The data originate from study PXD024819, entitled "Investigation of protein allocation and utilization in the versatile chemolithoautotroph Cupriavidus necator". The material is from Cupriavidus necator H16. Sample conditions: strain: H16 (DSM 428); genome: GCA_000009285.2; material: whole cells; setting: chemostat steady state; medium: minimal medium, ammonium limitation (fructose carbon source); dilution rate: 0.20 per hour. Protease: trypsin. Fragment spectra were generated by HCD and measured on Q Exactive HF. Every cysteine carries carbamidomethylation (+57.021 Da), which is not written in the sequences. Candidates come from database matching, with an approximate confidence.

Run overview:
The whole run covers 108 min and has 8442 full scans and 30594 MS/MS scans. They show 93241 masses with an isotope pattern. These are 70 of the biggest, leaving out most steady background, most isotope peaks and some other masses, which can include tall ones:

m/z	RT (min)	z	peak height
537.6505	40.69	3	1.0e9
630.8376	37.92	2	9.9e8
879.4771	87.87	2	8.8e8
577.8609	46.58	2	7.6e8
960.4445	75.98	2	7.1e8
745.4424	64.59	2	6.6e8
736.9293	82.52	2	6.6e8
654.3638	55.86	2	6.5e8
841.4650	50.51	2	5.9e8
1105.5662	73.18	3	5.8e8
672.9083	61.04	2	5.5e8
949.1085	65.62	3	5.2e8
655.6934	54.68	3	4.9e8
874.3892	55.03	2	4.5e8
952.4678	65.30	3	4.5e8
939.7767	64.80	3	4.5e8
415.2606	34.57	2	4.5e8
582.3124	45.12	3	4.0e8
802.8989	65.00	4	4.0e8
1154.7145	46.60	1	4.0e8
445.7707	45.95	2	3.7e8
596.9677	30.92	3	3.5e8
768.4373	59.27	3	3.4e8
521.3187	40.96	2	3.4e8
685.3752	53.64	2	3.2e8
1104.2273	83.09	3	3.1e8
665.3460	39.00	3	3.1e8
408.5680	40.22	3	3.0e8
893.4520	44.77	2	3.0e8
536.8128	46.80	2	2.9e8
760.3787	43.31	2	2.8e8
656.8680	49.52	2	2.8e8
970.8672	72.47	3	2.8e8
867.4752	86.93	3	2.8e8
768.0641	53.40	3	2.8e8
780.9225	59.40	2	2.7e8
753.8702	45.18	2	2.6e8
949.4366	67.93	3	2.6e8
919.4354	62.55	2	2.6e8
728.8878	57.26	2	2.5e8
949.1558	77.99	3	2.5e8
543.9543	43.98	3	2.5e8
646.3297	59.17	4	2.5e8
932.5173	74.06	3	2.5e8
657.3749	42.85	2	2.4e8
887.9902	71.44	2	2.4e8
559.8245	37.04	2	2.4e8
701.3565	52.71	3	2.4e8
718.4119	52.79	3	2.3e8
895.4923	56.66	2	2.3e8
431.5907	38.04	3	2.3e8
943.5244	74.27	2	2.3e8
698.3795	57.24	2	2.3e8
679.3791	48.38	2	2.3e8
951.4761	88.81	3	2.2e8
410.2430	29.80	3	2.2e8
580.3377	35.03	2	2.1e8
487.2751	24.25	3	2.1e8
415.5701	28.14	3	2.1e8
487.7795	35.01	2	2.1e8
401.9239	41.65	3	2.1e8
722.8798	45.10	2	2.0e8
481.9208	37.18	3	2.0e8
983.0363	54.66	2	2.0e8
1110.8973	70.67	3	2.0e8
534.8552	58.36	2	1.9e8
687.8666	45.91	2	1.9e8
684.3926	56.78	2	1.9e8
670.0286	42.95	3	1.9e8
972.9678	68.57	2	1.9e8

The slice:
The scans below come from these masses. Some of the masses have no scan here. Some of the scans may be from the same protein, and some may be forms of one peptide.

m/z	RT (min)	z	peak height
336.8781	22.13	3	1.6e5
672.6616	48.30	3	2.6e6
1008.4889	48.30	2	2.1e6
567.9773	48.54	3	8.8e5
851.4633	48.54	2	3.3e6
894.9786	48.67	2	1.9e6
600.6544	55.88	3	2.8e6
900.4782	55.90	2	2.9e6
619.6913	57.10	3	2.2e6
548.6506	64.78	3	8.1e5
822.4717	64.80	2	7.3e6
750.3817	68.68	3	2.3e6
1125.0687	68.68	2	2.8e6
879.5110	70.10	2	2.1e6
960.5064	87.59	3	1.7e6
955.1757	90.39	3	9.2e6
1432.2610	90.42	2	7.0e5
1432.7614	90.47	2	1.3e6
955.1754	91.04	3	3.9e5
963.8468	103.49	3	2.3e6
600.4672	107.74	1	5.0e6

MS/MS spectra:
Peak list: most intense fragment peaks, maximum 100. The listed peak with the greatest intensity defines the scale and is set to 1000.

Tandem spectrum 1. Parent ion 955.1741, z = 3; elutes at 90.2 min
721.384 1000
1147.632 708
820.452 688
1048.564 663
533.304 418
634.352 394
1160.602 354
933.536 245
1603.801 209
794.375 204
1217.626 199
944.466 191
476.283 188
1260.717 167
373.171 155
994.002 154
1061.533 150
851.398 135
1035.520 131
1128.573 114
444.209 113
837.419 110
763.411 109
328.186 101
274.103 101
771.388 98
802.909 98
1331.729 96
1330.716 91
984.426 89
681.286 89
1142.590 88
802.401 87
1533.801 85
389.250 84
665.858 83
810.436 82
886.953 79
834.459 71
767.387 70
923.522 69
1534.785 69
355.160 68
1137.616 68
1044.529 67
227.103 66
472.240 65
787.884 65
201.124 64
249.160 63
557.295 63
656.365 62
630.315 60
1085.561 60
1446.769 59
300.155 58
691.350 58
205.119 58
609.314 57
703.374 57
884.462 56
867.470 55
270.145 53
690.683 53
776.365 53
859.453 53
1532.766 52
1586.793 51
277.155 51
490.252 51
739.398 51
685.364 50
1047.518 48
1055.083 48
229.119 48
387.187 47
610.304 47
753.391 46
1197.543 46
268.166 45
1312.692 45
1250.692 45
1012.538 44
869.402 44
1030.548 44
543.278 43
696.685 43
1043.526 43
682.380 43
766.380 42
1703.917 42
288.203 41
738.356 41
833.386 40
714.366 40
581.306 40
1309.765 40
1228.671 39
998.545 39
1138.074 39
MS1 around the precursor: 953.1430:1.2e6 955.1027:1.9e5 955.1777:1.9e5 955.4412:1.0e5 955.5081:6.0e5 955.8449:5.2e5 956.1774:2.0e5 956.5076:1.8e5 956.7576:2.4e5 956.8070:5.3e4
Candidate: LYGSMELGPLVGLSDAIVDLVSTGSTLR
ID confidence: 99%
Alternatives: n/a
Source protein: ATP phosphoribosyltransferase (hisG, Q0K686)
Labelled peaks:
internal LS	201.12
internal DL	229.12
a2	249.16
internal LGP	268.17
internal SDA	274.10
b2	277.16
y2	288.20
internal ELG	300.16
internal IVD	328.19
internal GLSD	373.17
internal LSDA	387.19
y3	389.25
y4	476.28
y5	533.30
y6	634.35
b6	681.29
y7-H2O	703.37
y7	721.38
a7	766.38
b7-H2O	776.37
b7	794.38
y8	820.45
b8-H2O	833.39
b8	851.40
y9	933.54
y20-NH3++	998.55
y10-H2O	1030.55
b10-H2O	1043.53
y10	1048.56
b10	1061.53
b11-H2O	1142.59
y11	1147.63
b11	1160.60
b12	1217.63
y12	1260.72
b13-H2O	1312.69
b13	1330.72
b13 isotope	1331.73
y14	1446.77
b15	1532.77
y15	1533.80
b16	1603.80
y17	1703.92

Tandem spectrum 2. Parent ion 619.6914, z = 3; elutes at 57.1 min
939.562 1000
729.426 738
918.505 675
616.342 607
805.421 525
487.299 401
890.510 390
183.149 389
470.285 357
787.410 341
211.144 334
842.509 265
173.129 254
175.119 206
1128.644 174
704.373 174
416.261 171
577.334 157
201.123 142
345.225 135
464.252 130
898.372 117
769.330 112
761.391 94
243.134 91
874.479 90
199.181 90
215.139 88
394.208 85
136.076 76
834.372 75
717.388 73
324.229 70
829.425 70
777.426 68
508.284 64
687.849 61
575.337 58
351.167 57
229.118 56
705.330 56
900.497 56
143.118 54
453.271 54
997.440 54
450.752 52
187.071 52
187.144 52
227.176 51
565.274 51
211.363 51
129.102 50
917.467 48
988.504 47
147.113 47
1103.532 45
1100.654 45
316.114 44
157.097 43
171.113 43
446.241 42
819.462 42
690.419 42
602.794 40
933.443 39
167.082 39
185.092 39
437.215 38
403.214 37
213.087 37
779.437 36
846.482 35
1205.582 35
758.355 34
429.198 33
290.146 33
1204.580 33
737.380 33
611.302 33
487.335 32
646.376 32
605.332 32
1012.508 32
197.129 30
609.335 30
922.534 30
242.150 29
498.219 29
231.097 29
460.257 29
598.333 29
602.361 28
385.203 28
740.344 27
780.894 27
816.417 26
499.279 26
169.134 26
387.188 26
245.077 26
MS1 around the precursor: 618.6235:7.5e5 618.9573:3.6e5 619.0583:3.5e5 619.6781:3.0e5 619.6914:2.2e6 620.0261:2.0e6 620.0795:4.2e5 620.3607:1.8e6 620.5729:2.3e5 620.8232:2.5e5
Candidate: GRIFTETLPLLEAAGIR
ID confidence: 99%
Alternatives: n/a
Source protein: ATP phosphoribosyltransferase (hisG, Q0K686)
Labelled peaks:
internal GI-CO	143.12
internal GI	171.11
y1	175.12
internal LP-CO	183.15
internal TL-CO	187.14
internal TL-H2O	197.13
internal LL-CO	199.18
internal LP	211.14
internal TE-H2O	213.09
internal TL	215.14
internal LL	227.18
internal TE	231.10
internal AGI	242.15
internal LE	243.13
internal LPL	324.23
y3	345.23
b7-H2O++	394.21
b7++	403.21
y4	416.26
b8-H2O++	450.75
internal PLLE	453.27
y9++	470.29
y5	487.30
b9-H2O++	499.28
b9++	508.28
y6-H2O	598.33
y6	616.34
b6	704.37
y7	729.43
a7	777.43
b7-H2O	787.41
b7	805.42
y8	842.51
a8	890.51
b8-H2O	900.50
b8	918.51
y9-NH3	922.53
y9	939.56
a10	1100.65
b10	1128.64

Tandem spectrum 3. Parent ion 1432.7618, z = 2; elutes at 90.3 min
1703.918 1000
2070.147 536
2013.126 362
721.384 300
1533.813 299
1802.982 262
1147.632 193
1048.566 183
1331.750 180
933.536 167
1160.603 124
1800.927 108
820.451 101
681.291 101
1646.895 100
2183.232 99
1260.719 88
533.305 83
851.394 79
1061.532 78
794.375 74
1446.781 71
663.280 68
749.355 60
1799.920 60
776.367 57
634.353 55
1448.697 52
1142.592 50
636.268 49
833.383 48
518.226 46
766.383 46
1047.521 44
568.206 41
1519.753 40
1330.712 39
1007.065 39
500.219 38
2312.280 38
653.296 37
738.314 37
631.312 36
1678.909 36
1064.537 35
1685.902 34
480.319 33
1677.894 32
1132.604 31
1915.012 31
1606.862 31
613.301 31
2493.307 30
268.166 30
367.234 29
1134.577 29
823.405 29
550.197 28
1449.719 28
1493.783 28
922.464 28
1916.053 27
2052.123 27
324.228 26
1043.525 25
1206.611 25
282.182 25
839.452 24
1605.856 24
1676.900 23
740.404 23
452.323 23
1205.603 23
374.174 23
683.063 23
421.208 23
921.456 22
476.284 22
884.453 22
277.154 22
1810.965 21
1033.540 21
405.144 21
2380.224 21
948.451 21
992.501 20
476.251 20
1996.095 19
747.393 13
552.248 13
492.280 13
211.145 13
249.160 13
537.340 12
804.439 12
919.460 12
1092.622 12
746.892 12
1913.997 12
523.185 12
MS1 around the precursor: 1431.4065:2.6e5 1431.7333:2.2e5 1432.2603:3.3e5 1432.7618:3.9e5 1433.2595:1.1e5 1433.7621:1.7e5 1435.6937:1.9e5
Candidate: LYGSMELGPLVGLSDAIVDLVSTGSTLR via the M+1 peak
ID confidence: 99%
Alternatives: n/a
Source protein: ATP phosphoribosyltransferase (hisG, Q0K686)
Labelled peaks:
internal PL	211.15
a2	249.16
internal LGP	268.17
b2	277.15
internal GPLV	367.23
internal MEL	374.17
internal GSME	405.14
b4	421.21
y4	476.28
internal PLVGL	480.32
y5	533.31
b5	552.25
y6	634.35
a6	653.30
b6-H2O	663.28
b6	681.29
y7	721.38
a7	766.38
b7-H2O	776.37
b7	794.38
y8	820.45
a8	823.41
b8-H2O	833.38
b8	851.39
y9	933.54
b9	948.45
y20++	1007.07
a10	1033.54
b10-H2O	1043.53
y10	1048.57
b10	1061.53
a11	1132.60
b11-H2O	1142.59
y11	1147.63
b11	1160.60
y12	1260.72
b13	1330.71
y13	1331.75
y14	1446.78
y15	1533.81
y16	1646.90
y17-H2O	1685.90
y17	1703.92
y18	1802.98
y20-NH3	1996.10
y20	2013.13
y21-H2O	2052.12
y21	2070.15
y22	2183.23
y23	2312.28

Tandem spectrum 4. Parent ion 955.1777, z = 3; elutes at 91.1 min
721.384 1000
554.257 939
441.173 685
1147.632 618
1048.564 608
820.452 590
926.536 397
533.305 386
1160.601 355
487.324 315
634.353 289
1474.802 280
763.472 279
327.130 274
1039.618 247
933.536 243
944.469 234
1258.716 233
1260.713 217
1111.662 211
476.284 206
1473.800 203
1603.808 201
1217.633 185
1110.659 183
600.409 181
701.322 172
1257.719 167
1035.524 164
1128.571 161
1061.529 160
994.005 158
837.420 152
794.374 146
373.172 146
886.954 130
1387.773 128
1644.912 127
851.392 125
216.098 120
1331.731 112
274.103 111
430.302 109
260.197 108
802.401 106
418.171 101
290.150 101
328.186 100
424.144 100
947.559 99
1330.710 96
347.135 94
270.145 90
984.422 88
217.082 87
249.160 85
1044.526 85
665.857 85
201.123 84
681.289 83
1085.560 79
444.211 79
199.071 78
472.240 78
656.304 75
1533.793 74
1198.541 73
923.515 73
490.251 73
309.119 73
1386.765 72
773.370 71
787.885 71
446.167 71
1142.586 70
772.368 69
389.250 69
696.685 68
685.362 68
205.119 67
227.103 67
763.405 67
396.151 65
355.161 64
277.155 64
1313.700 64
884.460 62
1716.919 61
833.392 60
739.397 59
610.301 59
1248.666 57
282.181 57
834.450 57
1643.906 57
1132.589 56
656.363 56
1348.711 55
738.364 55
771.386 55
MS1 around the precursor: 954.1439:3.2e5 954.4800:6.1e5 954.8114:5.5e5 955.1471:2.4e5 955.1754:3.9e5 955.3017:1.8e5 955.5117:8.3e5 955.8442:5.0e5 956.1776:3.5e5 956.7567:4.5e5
Same precursor as scan 1. Shared peaks include that scan's y6, y7, y8, y9, y10, y11, y12 and y15.
Candidate: LYGSMELGPLVGLSDAIVDLVSTGSTLR
ID confidence: 99%
Alternatives: n/a
Source protein: ATP phosphoribosyltransferase (hisG, Q0K686)
Labelled peaks:
a2	249.16
internal SDA	274.10
b2	277.16
internal IVD	328.19
internal GLSD	373.17
y3	389.25
y4	476.28
y5	533.31
y6	634.35
b6	681.29
y7	721.38
b7	794.37
y8	820.45
b8-H2O	833.39
b8	851.39
y9	933.54
y10	1048.56
b10	1061.53
b11-H2O	1142.59
y11	1147.63
b11	1160.60
b12	1217.63
y12	1260.71
b13	1330.71
y15	1533.79
b16	1603.81

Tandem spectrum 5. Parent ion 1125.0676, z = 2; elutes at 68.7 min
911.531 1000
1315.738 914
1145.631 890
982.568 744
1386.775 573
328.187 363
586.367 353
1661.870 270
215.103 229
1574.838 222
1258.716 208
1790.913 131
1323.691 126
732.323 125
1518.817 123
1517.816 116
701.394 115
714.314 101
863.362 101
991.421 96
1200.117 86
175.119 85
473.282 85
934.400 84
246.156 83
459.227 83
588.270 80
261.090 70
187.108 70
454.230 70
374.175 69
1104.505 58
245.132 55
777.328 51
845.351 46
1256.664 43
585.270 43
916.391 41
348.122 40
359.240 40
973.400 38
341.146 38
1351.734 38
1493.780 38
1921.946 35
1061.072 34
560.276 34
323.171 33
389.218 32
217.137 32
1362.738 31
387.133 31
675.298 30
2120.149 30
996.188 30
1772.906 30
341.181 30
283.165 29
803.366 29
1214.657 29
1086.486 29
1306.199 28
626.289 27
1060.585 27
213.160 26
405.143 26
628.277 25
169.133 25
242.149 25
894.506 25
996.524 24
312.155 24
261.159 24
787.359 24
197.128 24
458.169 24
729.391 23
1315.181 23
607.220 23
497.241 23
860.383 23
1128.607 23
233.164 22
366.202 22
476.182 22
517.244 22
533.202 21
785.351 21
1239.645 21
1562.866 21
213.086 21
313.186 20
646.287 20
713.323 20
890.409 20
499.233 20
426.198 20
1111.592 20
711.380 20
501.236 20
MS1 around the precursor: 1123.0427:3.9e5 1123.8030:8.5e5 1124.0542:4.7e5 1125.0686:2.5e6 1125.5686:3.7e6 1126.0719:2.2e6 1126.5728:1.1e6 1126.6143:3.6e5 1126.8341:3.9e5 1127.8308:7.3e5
Candidate: DVLMESGMAGLYAPIDLNIAR
ID confidence: 99%
Alternatives: n/a
Source protein: ATP phosphoribosyltransferase (hisG, Q0K686)
Labelled peaks:
y1	175.12
a2	187.11
internal VL	213.16
b2	215.10
internal LM-CO	217.14
internal AGL	242.15
internal LM	245.13
y2	246.16
internal ME	261.09
b3	328.19
internal MES	348.12
y3	359.24
internal LME	374.18
internal MESG	405.14
b4	459.23
y4	473.28
a5	560.28
y5	586.37
b5	588.27
b6	675.30
y6	701.39
b7-H2O	714.31
b7	732.32
b8-H2O	845.35
b8	863.36
y8-NH3	894.51
y8	911.53
b9-H2O	916.39
b9	934.40
y9	982.57
b10	991.42
b11-H2O	1086.49
b11	1104.51
y10-NH3	1128.61
y10	1145.63
y11	1258.72
y12	1315.74
y13	1386.78
y14	1517.82
y14 isotope	1518.82
y15	1574.84
y16	1661.87
y17-H2O	1772.91
y17	1790.91
y18	1921.95

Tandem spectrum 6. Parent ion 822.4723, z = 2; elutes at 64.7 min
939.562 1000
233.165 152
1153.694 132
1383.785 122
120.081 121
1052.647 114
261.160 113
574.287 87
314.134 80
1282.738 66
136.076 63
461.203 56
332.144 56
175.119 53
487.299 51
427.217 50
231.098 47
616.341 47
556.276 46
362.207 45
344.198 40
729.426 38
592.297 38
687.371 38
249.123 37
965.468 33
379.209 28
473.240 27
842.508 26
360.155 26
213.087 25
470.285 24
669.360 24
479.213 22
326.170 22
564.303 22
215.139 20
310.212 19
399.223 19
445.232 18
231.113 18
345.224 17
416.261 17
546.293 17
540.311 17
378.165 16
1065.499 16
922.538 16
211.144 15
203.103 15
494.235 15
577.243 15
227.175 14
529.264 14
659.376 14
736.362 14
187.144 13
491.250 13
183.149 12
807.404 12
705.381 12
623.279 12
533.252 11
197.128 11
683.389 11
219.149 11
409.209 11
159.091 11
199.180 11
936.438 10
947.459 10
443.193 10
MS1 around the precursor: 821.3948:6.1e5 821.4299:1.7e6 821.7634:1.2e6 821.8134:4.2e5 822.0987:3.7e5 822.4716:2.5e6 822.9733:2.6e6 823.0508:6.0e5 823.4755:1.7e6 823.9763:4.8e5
Relative to scan 2, this peptide measures about 213.12 Da lighter. Recurring here: scan 2's y3, y4, y5, y6, y7, y8, y9 and y9++. Shifted by that mass: scan 2's b6 to 491.25 (b4 here), b7 to 592.30 (b5 here), b8 to 705.38 (b6 here).
Candidate: IFTETLPLLEAAGIR
ID confidence: 99%
Alternatives: n/a
Source protein: ATP phosphoribosyltransferase (hisG, Q0K686)
Labelled peaks:
imm F	120.08
y1	175.12
internal LP-CO	183.15
internal TL-CO	187.14
internal TL-H2O	197.13
internal LL-CO	199.18
internal TE-CO	203.10
internal LP	211.14
internal TE-H2O	213.09
internal TL	215.14
internal LL	227.18
internal TE	231.10
internal FT-H2O	231.11
a2	233.17
internal FT	249.12
b2	261.16
internal TET-H2O	314.13
internal TET	332.14
b3-H2O	344.20
y3	345.22
internal FTE-H2O	360.16
b3	362.21
internal FTE	378.17
y4	416.26
internal TETL	445.23
y9++	470.29
b4-H2O	473.24
internal FTET	479.21
y5	487.30
b4	491.25
a5	564.30
b5-H2O	574.29
b5	592.30
y6	616.34
y13-H2O++	683.39
b6-H2O	687.37
b6	705.38
y7	729.43
y8	842.51
y9-NH3	922.54
y9	939.56
y10	1052.65
y11	1153.69
y12	1282.74
y13	1383.79

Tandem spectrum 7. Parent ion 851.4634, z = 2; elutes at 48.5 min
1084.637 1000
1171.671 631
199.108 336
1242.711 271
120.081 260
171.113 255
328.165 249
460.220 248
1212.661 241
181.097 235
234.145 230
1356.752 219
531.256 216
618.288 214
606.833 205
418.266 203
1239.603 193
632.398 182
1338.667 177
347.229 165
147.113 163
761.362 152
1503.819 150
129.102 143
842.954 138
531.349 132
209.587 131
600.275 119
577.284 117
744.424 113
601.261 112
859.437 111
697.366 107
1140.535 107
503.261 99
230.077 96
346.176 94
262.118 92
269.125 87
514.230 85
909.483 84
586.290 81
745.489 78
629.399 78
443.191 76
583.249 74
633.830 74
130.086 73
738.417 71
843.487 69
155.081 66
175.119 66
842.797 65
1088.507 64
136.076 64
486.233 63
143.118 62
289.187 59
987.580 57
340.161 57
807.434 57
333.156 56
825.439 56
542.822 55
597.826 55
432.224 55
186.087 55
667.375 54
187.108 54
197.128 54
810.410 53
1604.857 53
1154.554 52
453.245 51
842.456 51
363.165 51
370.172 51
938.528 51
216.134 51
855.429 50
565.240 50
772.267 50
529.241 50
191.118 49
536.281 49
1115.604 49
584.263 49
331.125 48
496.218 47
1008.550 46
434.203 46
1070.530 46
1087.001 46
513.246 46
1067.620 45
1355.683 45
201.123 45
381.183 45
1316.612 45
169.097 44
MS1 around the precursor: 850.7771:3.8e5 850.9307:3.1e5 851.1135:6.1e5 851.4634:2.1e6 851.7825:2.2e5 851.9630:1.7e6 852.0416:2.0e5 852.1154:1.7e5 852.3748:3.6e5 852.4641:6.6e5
Candidate: PTFNASPNQLTLALSK
ID confidence: 99%
Alternatives: n/a
Source protein: ATP phosphoribosyltransferase (hisG, Q0K686)
Labelled peaks:
imm F	120.08
y1-H2O	129.10
y1-NH3	130.09
y1	147.11
a2	171.11
b2-H2O	181.10
internal NA	186.09
b2	199.11
internal LS	201.12
y2-H2O	216.13
y2	234.15
internal FN	262.12
b3-H2O	328.17
internal FNA	333.16
internal PNQ	340.16
b3	346.18
y3	347.23
internal TFN	363.17
internal NASP	370.17
y4	418.27
a4	432.22
internal TFNA	434.20
b4-NH3	443.19
internal PNQL	453.25
b4	460.22
a5	503.26
b5-H2O	513.25
b5-NH3	514.23
b5	531.26
y5	531.35
y10++	542.82
b6-H2O	600.28
b6-NH3	601.26
b6	618.29
y6	632.40
internal PNQLTL	667.38
y7	745.49
precursor-H2O++	842.46
precursor-NH3++	842.95
y9	987.58
y10-NH3	1067.62
b10	1070.53
y10	1084.64
b11-NH3	1154.55
y11	1171.67
y12	1242.71
b13-NH3	1338.67
b13	1355.68
y13	1356.75
y14	1503.82
y15	1604.86

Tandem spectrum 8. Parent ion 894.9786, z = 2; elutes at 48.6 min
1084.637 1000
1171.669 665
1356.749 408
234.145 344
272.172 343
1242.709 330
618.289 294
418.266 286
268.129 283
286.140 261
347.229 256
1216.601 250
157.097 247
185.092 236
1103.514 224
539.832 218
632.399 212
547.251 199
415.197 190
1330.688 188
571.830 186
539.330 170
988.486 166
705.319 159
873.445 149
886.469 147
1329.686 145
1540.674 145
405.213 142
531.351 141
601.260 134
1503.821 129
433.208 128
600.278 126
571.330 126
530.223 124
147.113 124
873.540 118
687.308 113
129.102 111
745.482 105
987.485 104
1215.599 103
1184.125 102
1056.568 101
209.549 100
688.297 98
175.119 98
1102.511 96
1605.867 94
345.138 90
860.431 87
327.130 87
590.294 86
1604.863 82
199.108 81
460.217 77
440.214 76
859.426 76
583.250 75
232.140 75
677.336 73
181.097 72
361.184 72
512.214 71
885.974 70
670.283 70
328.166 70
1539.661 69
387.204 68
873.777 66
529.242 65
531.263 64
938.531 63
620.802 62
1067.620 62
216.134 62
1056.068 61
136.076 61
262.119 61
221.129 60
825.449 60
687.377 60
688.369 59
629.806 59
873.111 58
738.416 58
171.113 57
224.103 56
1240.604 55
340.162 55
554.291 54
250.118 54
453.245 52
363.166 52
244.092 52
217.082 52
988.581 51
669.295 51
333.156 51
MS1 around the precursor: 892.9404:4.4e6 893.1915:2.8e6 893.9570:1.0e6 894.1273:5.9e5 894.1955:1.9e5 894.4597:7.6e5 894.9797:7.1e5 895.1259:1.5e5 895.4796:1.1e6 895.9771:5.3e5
Relative to scan 7, this peptide measures about 87.03 Da heavier. Recurring here: scan 7's y6, y7, y10, y11, y12, y13, y14 and y15. Moved by the same mass: scan 7's b2 to 286.14 (b3 here), b3 to 433.21 (b4 here), b4 to 547.25 (b5 here), b5 to 618.29 (b6 here), b6 to 705.32 (b7 here).
Candidate: SPTFNASPNQLTLALSK
ID confidence: 99%
Alternatives: n/a
Source protein: ATP phosphoribosyltransferase (hisG, Q0K686)
Labelled peaks:
y1-H2O	129.10
y1	147.11
a2	157.10
internal PT-CO	171.11
internal PT-H2O	181.10
b2	185.09
internal PT	199.11
y2-H2O	216.13
y2	234.15
internal FN	262.12
b3-H2O	268.13
b3	286.14
internal FNA	333.16
internal PNQ	340.16
y3	347.23
internal TFN	363.17
a4	405.21
b4-H2O	415.20
y4	418.27
b4	433.21
internal PNQL	453.25
internal PTFN	460.22
b5-H2O	529.24
b5-NH3	530.22
y5	531.35
b5	547.25
internal PNQLT	554.29
a6	590.29
b6-H2O	600.28
b6-NH3	601.26
b6	618.29
y6	632.40
b7-H2O	687.31
b7-NH3	688.30
b7	705.32
y7	745.48
y8	873.54
precursor-H2O++	885.97
precursor-NH3++	886.47
y10	1084.64
y11	1171.67
b12-H2O	1240.60
y12	1242.71
y13	1356.75
y14	1503.82
y15	1604.86
y15 isotope	1605.87
Apparently also in the isolation window: ENTIIIDGAGDAAAIEGR/2 at m/z 893.46, with y1 175.12, y2 232.14, b2 244.09, b3 345.14, y3 361.18, y7 687.38, y9 859.43, y11 987.49, y12 1102.51, y13 1215.60

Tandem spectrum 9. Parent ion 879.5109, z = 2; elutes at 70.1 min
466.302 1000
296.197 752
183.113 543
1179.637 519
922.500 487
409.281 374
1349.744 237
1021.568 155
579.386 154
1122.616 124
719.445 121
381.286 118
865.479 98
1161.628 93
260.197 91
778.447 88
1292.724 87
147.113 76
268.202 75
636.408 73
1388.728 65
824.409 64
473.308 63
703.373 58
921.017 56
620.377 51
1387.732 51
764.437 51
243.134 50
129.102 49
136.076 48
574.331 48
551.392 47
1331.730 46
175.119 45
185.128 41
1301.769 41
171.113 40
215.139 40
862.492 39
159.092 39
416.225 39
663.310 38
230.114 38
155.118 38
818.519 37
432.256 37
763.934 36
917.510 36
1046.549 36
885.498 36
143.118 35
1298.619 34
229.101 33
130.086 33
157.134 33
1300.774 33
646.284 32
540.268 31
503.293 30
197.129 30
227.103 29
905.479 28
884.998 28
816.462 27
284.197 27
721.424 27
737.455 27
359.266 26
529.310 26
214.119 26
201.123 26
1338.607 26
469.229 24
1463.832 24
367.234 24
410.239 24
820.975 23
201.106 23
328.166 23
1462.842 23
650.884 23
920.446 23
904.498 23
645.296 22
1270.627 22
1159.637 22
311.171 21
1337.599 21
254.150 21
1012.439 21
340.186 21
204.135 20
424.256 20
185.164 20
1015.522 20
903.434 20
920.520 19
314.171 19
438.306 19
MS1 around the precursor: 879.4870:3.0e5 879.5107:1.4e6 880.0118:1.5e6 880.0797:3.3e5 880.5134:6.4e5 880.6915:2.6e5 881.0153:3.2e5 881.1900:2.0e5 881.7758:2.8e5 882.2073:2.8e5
Candidate: unknown

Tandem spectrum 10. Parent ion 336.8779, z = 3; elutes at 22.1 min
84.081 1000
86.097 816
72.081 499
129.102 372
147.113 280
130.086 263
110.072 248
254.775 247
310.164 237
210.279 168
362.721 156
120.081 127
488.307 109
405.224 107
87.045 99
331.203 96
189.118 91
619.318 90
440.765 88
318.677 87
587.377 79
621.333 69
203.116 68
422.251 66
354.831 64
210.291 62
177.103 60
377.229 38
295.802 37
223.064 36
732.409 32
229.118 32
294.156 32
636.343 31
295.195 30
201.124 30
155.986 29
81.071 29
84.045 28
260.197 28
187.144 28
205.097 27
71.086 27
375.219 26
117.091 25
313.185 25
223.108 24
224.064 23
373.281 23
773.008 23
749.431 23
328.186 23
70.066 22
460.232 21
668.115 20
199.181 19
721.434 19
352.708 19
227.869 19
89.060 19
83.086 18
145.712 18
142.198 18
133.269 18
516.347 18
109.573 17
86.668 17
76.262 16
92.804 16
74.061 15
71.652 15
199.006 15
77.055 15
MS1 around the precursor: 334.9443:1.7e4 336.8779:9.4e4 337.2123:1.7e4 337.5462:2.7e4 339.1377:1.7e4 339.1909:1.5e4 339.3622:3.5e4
Candidate: KGVHVDLIK
ID confidence: 99%
Alternatives: n/a
Source protein: ATP phosphoribosyltransferase (hisG, Q0K686)
Labelled peaks:
imm V	72.08
y1++	74.06
imm K-NH3	84.08
imm L/I	86.10
imm H	110.07
y1-H2O	129.10
y1-NH3	130.09
y1	147.11
y3++	187.14
internal DL-CO	201.12
b4-NH3++	203.12
internal DL	229.12
y2	260.20
internal GVH	294.16
b6-NH3++	310.16
b6++	318.68
internal VDL	328.19
precursor-NH3+++	331.20
y6++	362.72
y3	373.28
b7++	375.22
b4-NH3	405.22
b4	422.25
y8++	440.77
y4	488.31
y5	587.38
b6-NH3	619.32
b6	636.34
a7	721.43
b7-NH3	732.41
b7	749.43

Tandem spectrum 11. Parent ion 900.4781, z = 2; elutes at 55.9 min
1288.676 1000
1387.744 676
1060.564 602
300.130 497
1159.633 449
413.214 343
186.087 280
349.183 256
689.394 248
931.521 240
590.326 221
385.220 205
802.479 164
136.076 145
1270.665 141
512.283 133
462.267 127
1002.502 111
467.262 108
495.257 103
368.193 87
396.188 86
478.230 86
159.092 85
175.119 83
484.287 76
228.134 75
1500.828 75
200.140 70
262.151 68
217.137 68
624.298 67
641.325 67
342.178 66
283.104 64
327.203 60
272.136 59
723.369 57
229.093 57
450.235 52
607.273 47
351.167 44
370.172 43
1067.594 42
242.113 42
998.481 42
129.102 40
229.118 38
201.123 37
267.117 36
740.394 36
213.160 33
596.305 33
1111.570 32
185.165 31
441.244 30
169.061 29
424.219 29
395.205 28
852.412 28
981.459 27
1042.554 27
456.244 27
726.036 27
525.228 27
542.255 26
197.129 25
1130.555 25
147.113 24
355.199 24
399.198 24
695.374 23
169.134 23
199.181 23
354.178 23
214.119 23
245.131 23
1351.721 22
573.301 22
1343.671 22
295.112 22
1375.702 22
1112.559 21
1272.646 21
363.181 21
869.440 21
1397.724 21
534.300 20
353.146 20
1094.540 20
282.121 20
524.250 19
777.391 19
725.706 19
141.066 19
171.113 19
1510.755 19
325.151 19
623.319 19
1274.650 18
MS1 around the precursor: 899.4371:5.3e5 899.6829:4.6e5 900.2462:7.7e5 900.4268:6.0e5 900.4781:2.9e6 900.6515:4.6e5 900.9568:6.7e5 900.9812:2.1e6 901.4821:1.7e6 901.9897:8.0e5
Candidate: ANNLVEVEEIVQISSR
ID confidence: 99%
Alternatives: n/a
Source protein: ATP phosphoribosyltransferase (hisG, Q0K686)
Labelled peaks:
b2-NH3	169.06
y1	175.12
internal LV-CO	185.17
b2	186.09
internal NL-CO	200.14
internal IS	201.12
internal LV	213.16
internal NL	228.13
internal NN	229.09
internal VE	229.12
y2	262.15
a3	272.14
b3-H2O	282.12
b3-NH3	283.10
b3	300.13
internal NLV	327.20
internal NNL	342.18
y3	349.18
a4	385.22
b4-H2O	395.21
b4-NH3	396.19
b4	413.21
internal NNLV	441.24
internal NLVE	456.24
y4	462.27
a5	484.29
b5-NH3	495.26
b5	512.28
y5-NH3	573.30
y5	590.33
b6-H2O	623.32
b6-NH3	624.30
b6	641.33
y6	689.39
b7-NH3	723.37
b7	740.39
y7	802.48
b8-NH3	852.41
b8	869.44
y8	931.52
b9-NH3	981.46
b9	998.48
y9-H2O	1042.55
y9	1060.56
b10-NH3	1094.54
b10	1111.57
y10	1159.63
y11-H2O	1270.67
y11	1288.68
y12	1387.74
y13	1500.83

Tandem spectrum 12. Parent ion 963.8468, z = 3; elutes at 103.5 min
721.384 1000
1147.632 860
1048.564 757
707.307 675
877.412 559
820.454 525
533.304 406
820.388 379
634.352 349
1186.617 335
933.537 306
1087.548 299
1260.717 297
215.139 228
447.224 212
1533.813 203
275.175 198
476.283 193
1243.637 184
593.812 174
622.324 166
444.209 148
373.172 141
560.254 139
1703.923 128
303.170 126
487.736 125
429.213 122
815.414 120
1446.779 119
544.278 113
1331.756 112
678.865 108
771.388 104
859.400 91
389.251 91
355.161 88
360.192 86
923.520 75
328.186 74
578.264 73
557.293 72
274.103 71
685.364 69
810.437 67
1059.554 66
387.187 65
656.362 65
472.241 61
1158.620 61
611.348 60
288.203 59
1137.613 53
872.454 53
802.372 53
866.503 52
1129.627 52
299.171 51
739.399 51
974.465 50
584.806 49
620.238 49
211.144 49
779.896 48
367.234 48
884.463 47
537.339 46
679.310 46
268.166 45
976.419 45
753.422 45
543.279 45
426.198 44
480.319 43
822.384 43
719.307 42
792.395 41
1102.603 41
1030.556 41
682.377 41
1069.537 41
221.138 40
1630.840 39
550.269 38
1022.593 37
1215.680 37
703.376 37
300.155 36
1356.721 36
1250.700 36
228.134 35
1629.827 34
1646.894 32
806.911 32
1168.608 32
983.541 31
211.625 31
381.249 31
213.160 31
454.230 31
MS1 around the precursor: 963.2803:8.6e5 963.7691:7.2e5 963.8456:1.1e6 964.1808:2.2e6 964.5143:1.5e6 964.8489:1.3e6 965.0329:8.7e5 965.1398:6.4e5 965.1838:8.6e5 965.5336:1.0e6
Against scan 4, the neutral mass is about 26.01 Da heavier. The peaks in common include scan 4's y6, y7, y8, y9, y10, y11, y12 and y15. Moved by the same mass: scan 4's b2 to 303.17, b6 to 707.31, b7 to 820.39, b8 to 877.41, b10 to 1087.55.
Candidate: (+26.02)-LYGSMELGPLVGLSDAIVDLVSTGSTLR
ID confidence: 80%
Alternatives: n/a
Source protein: ATP phosphoribosyltransferase (hisG, Q0K686), if the peptide is right
Labelled peaks:
internal PL	211.14
internal LV	213.16
internal TL	215.14
internal LGP	268.17
internal SDA	274.10
a2	275.18
y2	288.20
internal ELG	300.16
b2	303.17
internal IVD	328.19
b3	360.19
internal GPLV	367.23
internal GLSD	373.17
internal LGPL	381.25
internal LSDA	387.19
y3	389.25
b4-H2O	429.21
b4	447.22
y4	476.28
internal PLVGL	480.32
y5	533.30
a5	550.27
b5-H2O	560.25
b5	578.26
y6	634.35
a6	679.31
y7-H2O	703.38
b6	707.31
y7	721.38
a7	792.40
b7	820.39
y8	820.45
b8-H2O	859.40
b8	877.41
y9	933.54
b9	974.47
y10-H2O	1030.56
y10	1048.56
a10	1059.55
b10-H2O	1069.54
b10	1087.55
y11-H2O	1129.63
y11	1147.63
a11	1158.62
b11-H2O	1168.61
b11	1186.62
b12	1243.64
y12	1260.72
y13	1331.76
b13	1356.72
y14	1446.78
y15	1533.81
b16	1629.83
b16 isotope	1630.84
y16	1646.89
y17	1703.92

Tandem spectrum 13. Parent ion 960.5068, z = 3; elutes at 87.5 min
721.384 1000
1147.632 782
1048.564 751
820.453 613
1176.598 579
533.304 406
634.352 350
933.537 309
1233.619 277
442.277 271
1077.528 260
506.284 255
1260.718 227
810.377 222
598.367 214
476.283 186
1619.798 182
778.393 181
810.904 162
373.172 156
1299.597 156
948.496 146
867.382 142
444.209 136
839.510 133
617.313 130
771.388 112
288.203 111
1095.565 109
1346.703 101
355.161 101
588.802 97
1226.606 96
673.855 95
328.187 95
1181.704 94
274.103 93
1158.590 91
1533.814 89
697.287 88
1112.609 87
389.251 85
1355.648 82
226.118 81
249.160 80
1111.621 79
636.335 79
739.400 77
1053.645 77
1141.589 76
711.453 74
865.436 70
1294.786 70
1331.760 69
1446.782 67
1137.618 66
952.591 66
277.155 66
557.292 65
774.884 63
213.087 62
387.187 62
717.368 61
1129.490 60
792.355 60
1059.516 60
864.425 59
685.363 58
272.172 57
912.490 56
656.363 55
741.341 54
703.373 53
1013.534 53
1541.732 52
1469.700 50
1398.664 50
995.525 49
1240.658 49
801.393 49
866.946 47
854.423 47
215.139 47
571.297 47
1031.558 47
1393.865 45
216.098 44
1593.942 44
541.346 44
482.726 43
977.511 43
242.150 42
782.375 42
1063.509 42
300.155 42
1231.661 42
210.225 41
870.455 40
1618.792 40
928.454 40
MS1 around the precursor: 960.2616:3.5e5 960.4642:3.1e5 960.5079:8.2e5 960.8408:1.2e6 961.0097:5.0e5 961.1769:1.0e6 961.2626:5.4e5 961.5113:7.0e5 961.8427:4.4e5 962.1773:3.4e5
Compared with scan 4, this peptide measures about 15.99 Da heavier. Recurring here: scan 4's y6, y7, y8, y9, y10, y11, y12 and y15. Shifted by that mass: scan 4's b6 to 697.29, b7 to 810.38, b10 to 1077.53, b11 to 1176.60, b12 to 1233.62.
Candidate: LYGSM(+15.99)ELGPLVGLSDAIVDLVSTGSTLR
ID confidence: 99%
Alternatives: n/a
Source protein: ATP phosphoribosyltransferase (hisG, Q0K686)
Labelled peaks:
internal TL	215.14
a2	249.16
internal SDA	274.10
b2	277.16
y2	288.20
internal ELG	300.16
internal IVD	328.19
internal GLSD	373.17
internal LSDA	387.19
y3	389.25
y4	476.28
y5	533.30
y6	634.35
b6	697.29
y7-H2O	703.37
y7	721.38
a7	782.38
b7-H2O	792.36
b7	810.38
y8	820.45
y9	933.54
b10-CH4SO	1013.53
y10	1048.56
b10-H2O	1059.52
b10	1077.53
y11	1147.63
b11-H2O	1158.59
b11	1176.60
b12	1233.62
y12	1260.72
y13	1331.76
b13	1346.70
y14	1446.78
y15	1533.81
b16	1619.80

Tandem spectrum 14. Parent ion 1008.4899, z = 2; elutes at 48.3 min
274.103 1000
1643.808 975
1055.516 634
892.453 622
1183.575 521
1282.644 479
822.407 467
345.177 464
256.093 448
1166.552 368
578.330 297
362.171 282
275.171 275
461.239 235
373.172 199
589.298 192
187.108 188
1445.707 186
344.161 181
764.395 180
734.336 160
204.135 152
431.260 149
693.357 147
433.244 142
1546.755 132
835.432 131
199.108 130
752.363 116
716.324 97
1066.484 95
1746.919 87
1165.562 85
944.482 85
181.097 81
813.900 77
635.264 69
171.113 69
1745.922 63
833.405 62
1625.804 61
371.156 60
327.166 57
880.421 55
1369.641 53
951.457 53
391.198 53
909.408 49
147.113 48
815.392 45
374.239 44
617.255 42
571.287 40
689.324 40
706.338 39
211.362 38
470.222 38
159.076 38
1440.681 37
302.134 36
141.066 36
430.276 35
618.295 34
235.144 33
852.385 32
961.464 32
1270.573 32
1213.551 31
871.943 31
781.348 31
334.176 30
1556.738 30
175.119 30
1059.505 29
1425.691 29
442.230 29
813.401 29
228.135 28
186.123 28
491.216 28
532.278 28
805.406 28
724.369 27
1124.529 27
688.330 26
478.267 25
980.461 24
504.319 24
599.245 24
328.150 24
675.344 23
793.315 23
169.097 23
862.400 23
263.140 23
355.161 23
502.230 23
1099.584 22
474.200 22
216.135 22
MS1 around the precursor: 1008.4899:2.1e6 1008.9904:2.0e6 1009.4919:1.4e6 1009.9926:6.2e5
Candidate: ASDVPTYVQYGAADFGVAGK
ID confidence: 99%
Alternatives: n/a
Source protein: ATP phosphoribosyltransferase (hisG, Q0K686)
Labelled peaks:
b2-H2O	141.07
y1	147.11
b2	159.08
internal VA	171.11
internal PT-H2O	181.10
y2-H2O	186.12
y2-NH3	187.11
internal PT	199.11
y2	204.14
internal VQ	228.14
internal YV-CO	235.14
b3-H2O	256.09
internal YV	263.14
b3	274.10
y3	275.17
internal SDV	302.13
internal PTY-H2O	344.16
a4	345.18
b4-H2O	355.16
internal PTY	362.17
b4	373.17
y4	374.24
internal YVQ	391.20
y5	431.26
a5	442.23
internal VPTY	461.24
b5	470.22
y6	578.33
internal PTYVQ	589.30
y7-H2O	675.34
y7	693.36
a7	706.34
b7-H2O	716.32
b7	734.34
internal PTYVQY	752.36
y8	764.40
a8	805.41
y16-H2O++	813.40
y16-NH3++	813.90
b8-H2O	815.39
y16++	822.41
b8	833.41
y9	835.43
y17++	871.94
y10	892.45
b9	961.46
y11	1055.52
b10	1124.53
y12-H2O	1165.56
y12-NH3	1166.55
y12	1183.58
y13	1282.64
y14	1445.71
y15	1546.76
y16-H2O	1625.80
y16	1643.81

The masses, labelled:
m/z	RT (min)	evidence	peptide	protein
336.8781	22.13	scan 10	KGVHVDLIK	hisG
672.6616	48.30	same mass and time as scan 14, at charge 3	ASDVPTYVQYGAADFGVAGK	hisG
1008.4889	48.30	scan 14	ASDVPTYVQYGAADFGVAGK	hisG
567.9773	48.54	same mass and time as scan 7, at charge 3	PTFNASPNQLTLALSK	hisG
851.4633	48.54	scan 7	PTFNASPNQLTLALSK	hisG
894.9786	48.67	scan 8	SPTFNASPNQLTLALSK	hisG
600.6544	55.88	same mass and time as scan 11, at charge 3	ANNLVEVEEIVQISSR	hisG
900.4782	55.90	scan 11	ANNLVEVEEIVQISSR	hisG
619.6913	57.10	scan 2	GRIFTETLPLLEAAGIR	hisG
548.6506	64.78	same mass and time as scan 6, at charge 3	IFTETLPLLEAAGIR	hisG
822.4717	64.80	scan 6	IFTETLPLLEAAGIR	hisG
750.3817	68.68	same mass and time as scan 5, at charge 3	DVLMESGMAGLYAPIDLNIAR	hisG
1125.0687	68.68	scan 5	DVLMESGMAGLYAPIDLNIAR	hisG
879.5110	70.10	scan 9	unknown	-
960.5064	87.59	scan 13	LYGSM(+15.99)ELGPLVGLSDAIVDLVSTGSTLR	hisG
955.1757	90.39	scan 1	LYGSMELGPLVGLSDAIVDLVSTGSTLR	hisG
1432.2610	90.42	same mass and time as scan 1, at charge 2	LYGSMELGPLVGLSDAIVDLVSTGSTLR	hisG
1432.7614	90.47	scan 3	LYGSMELGPLVGLSDAIVDLVSTGSTLR via the M+1 peak	hisG
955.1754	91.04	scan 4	LYGSMELGPLVGLSDAIVDLVSTGSTLR	hisG
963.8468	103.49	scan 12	(+26.02)-LYGSMELGPLVGLSDAIVDLVSTGSTLR (uncertain)	hisG, if the peptide is right
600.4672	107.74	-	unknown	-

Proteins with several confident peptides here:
- Scans 1, 2, 3, 4, 5, 6, 7, 8, 10, 11, 13 and 14: 9 peptides of ATP phosphoribosyltransferase (hisG, Q0K686). These scans cover residues 2-35, 62-102 and 142-194 of its 224 residues. Scan 12 may belong here too.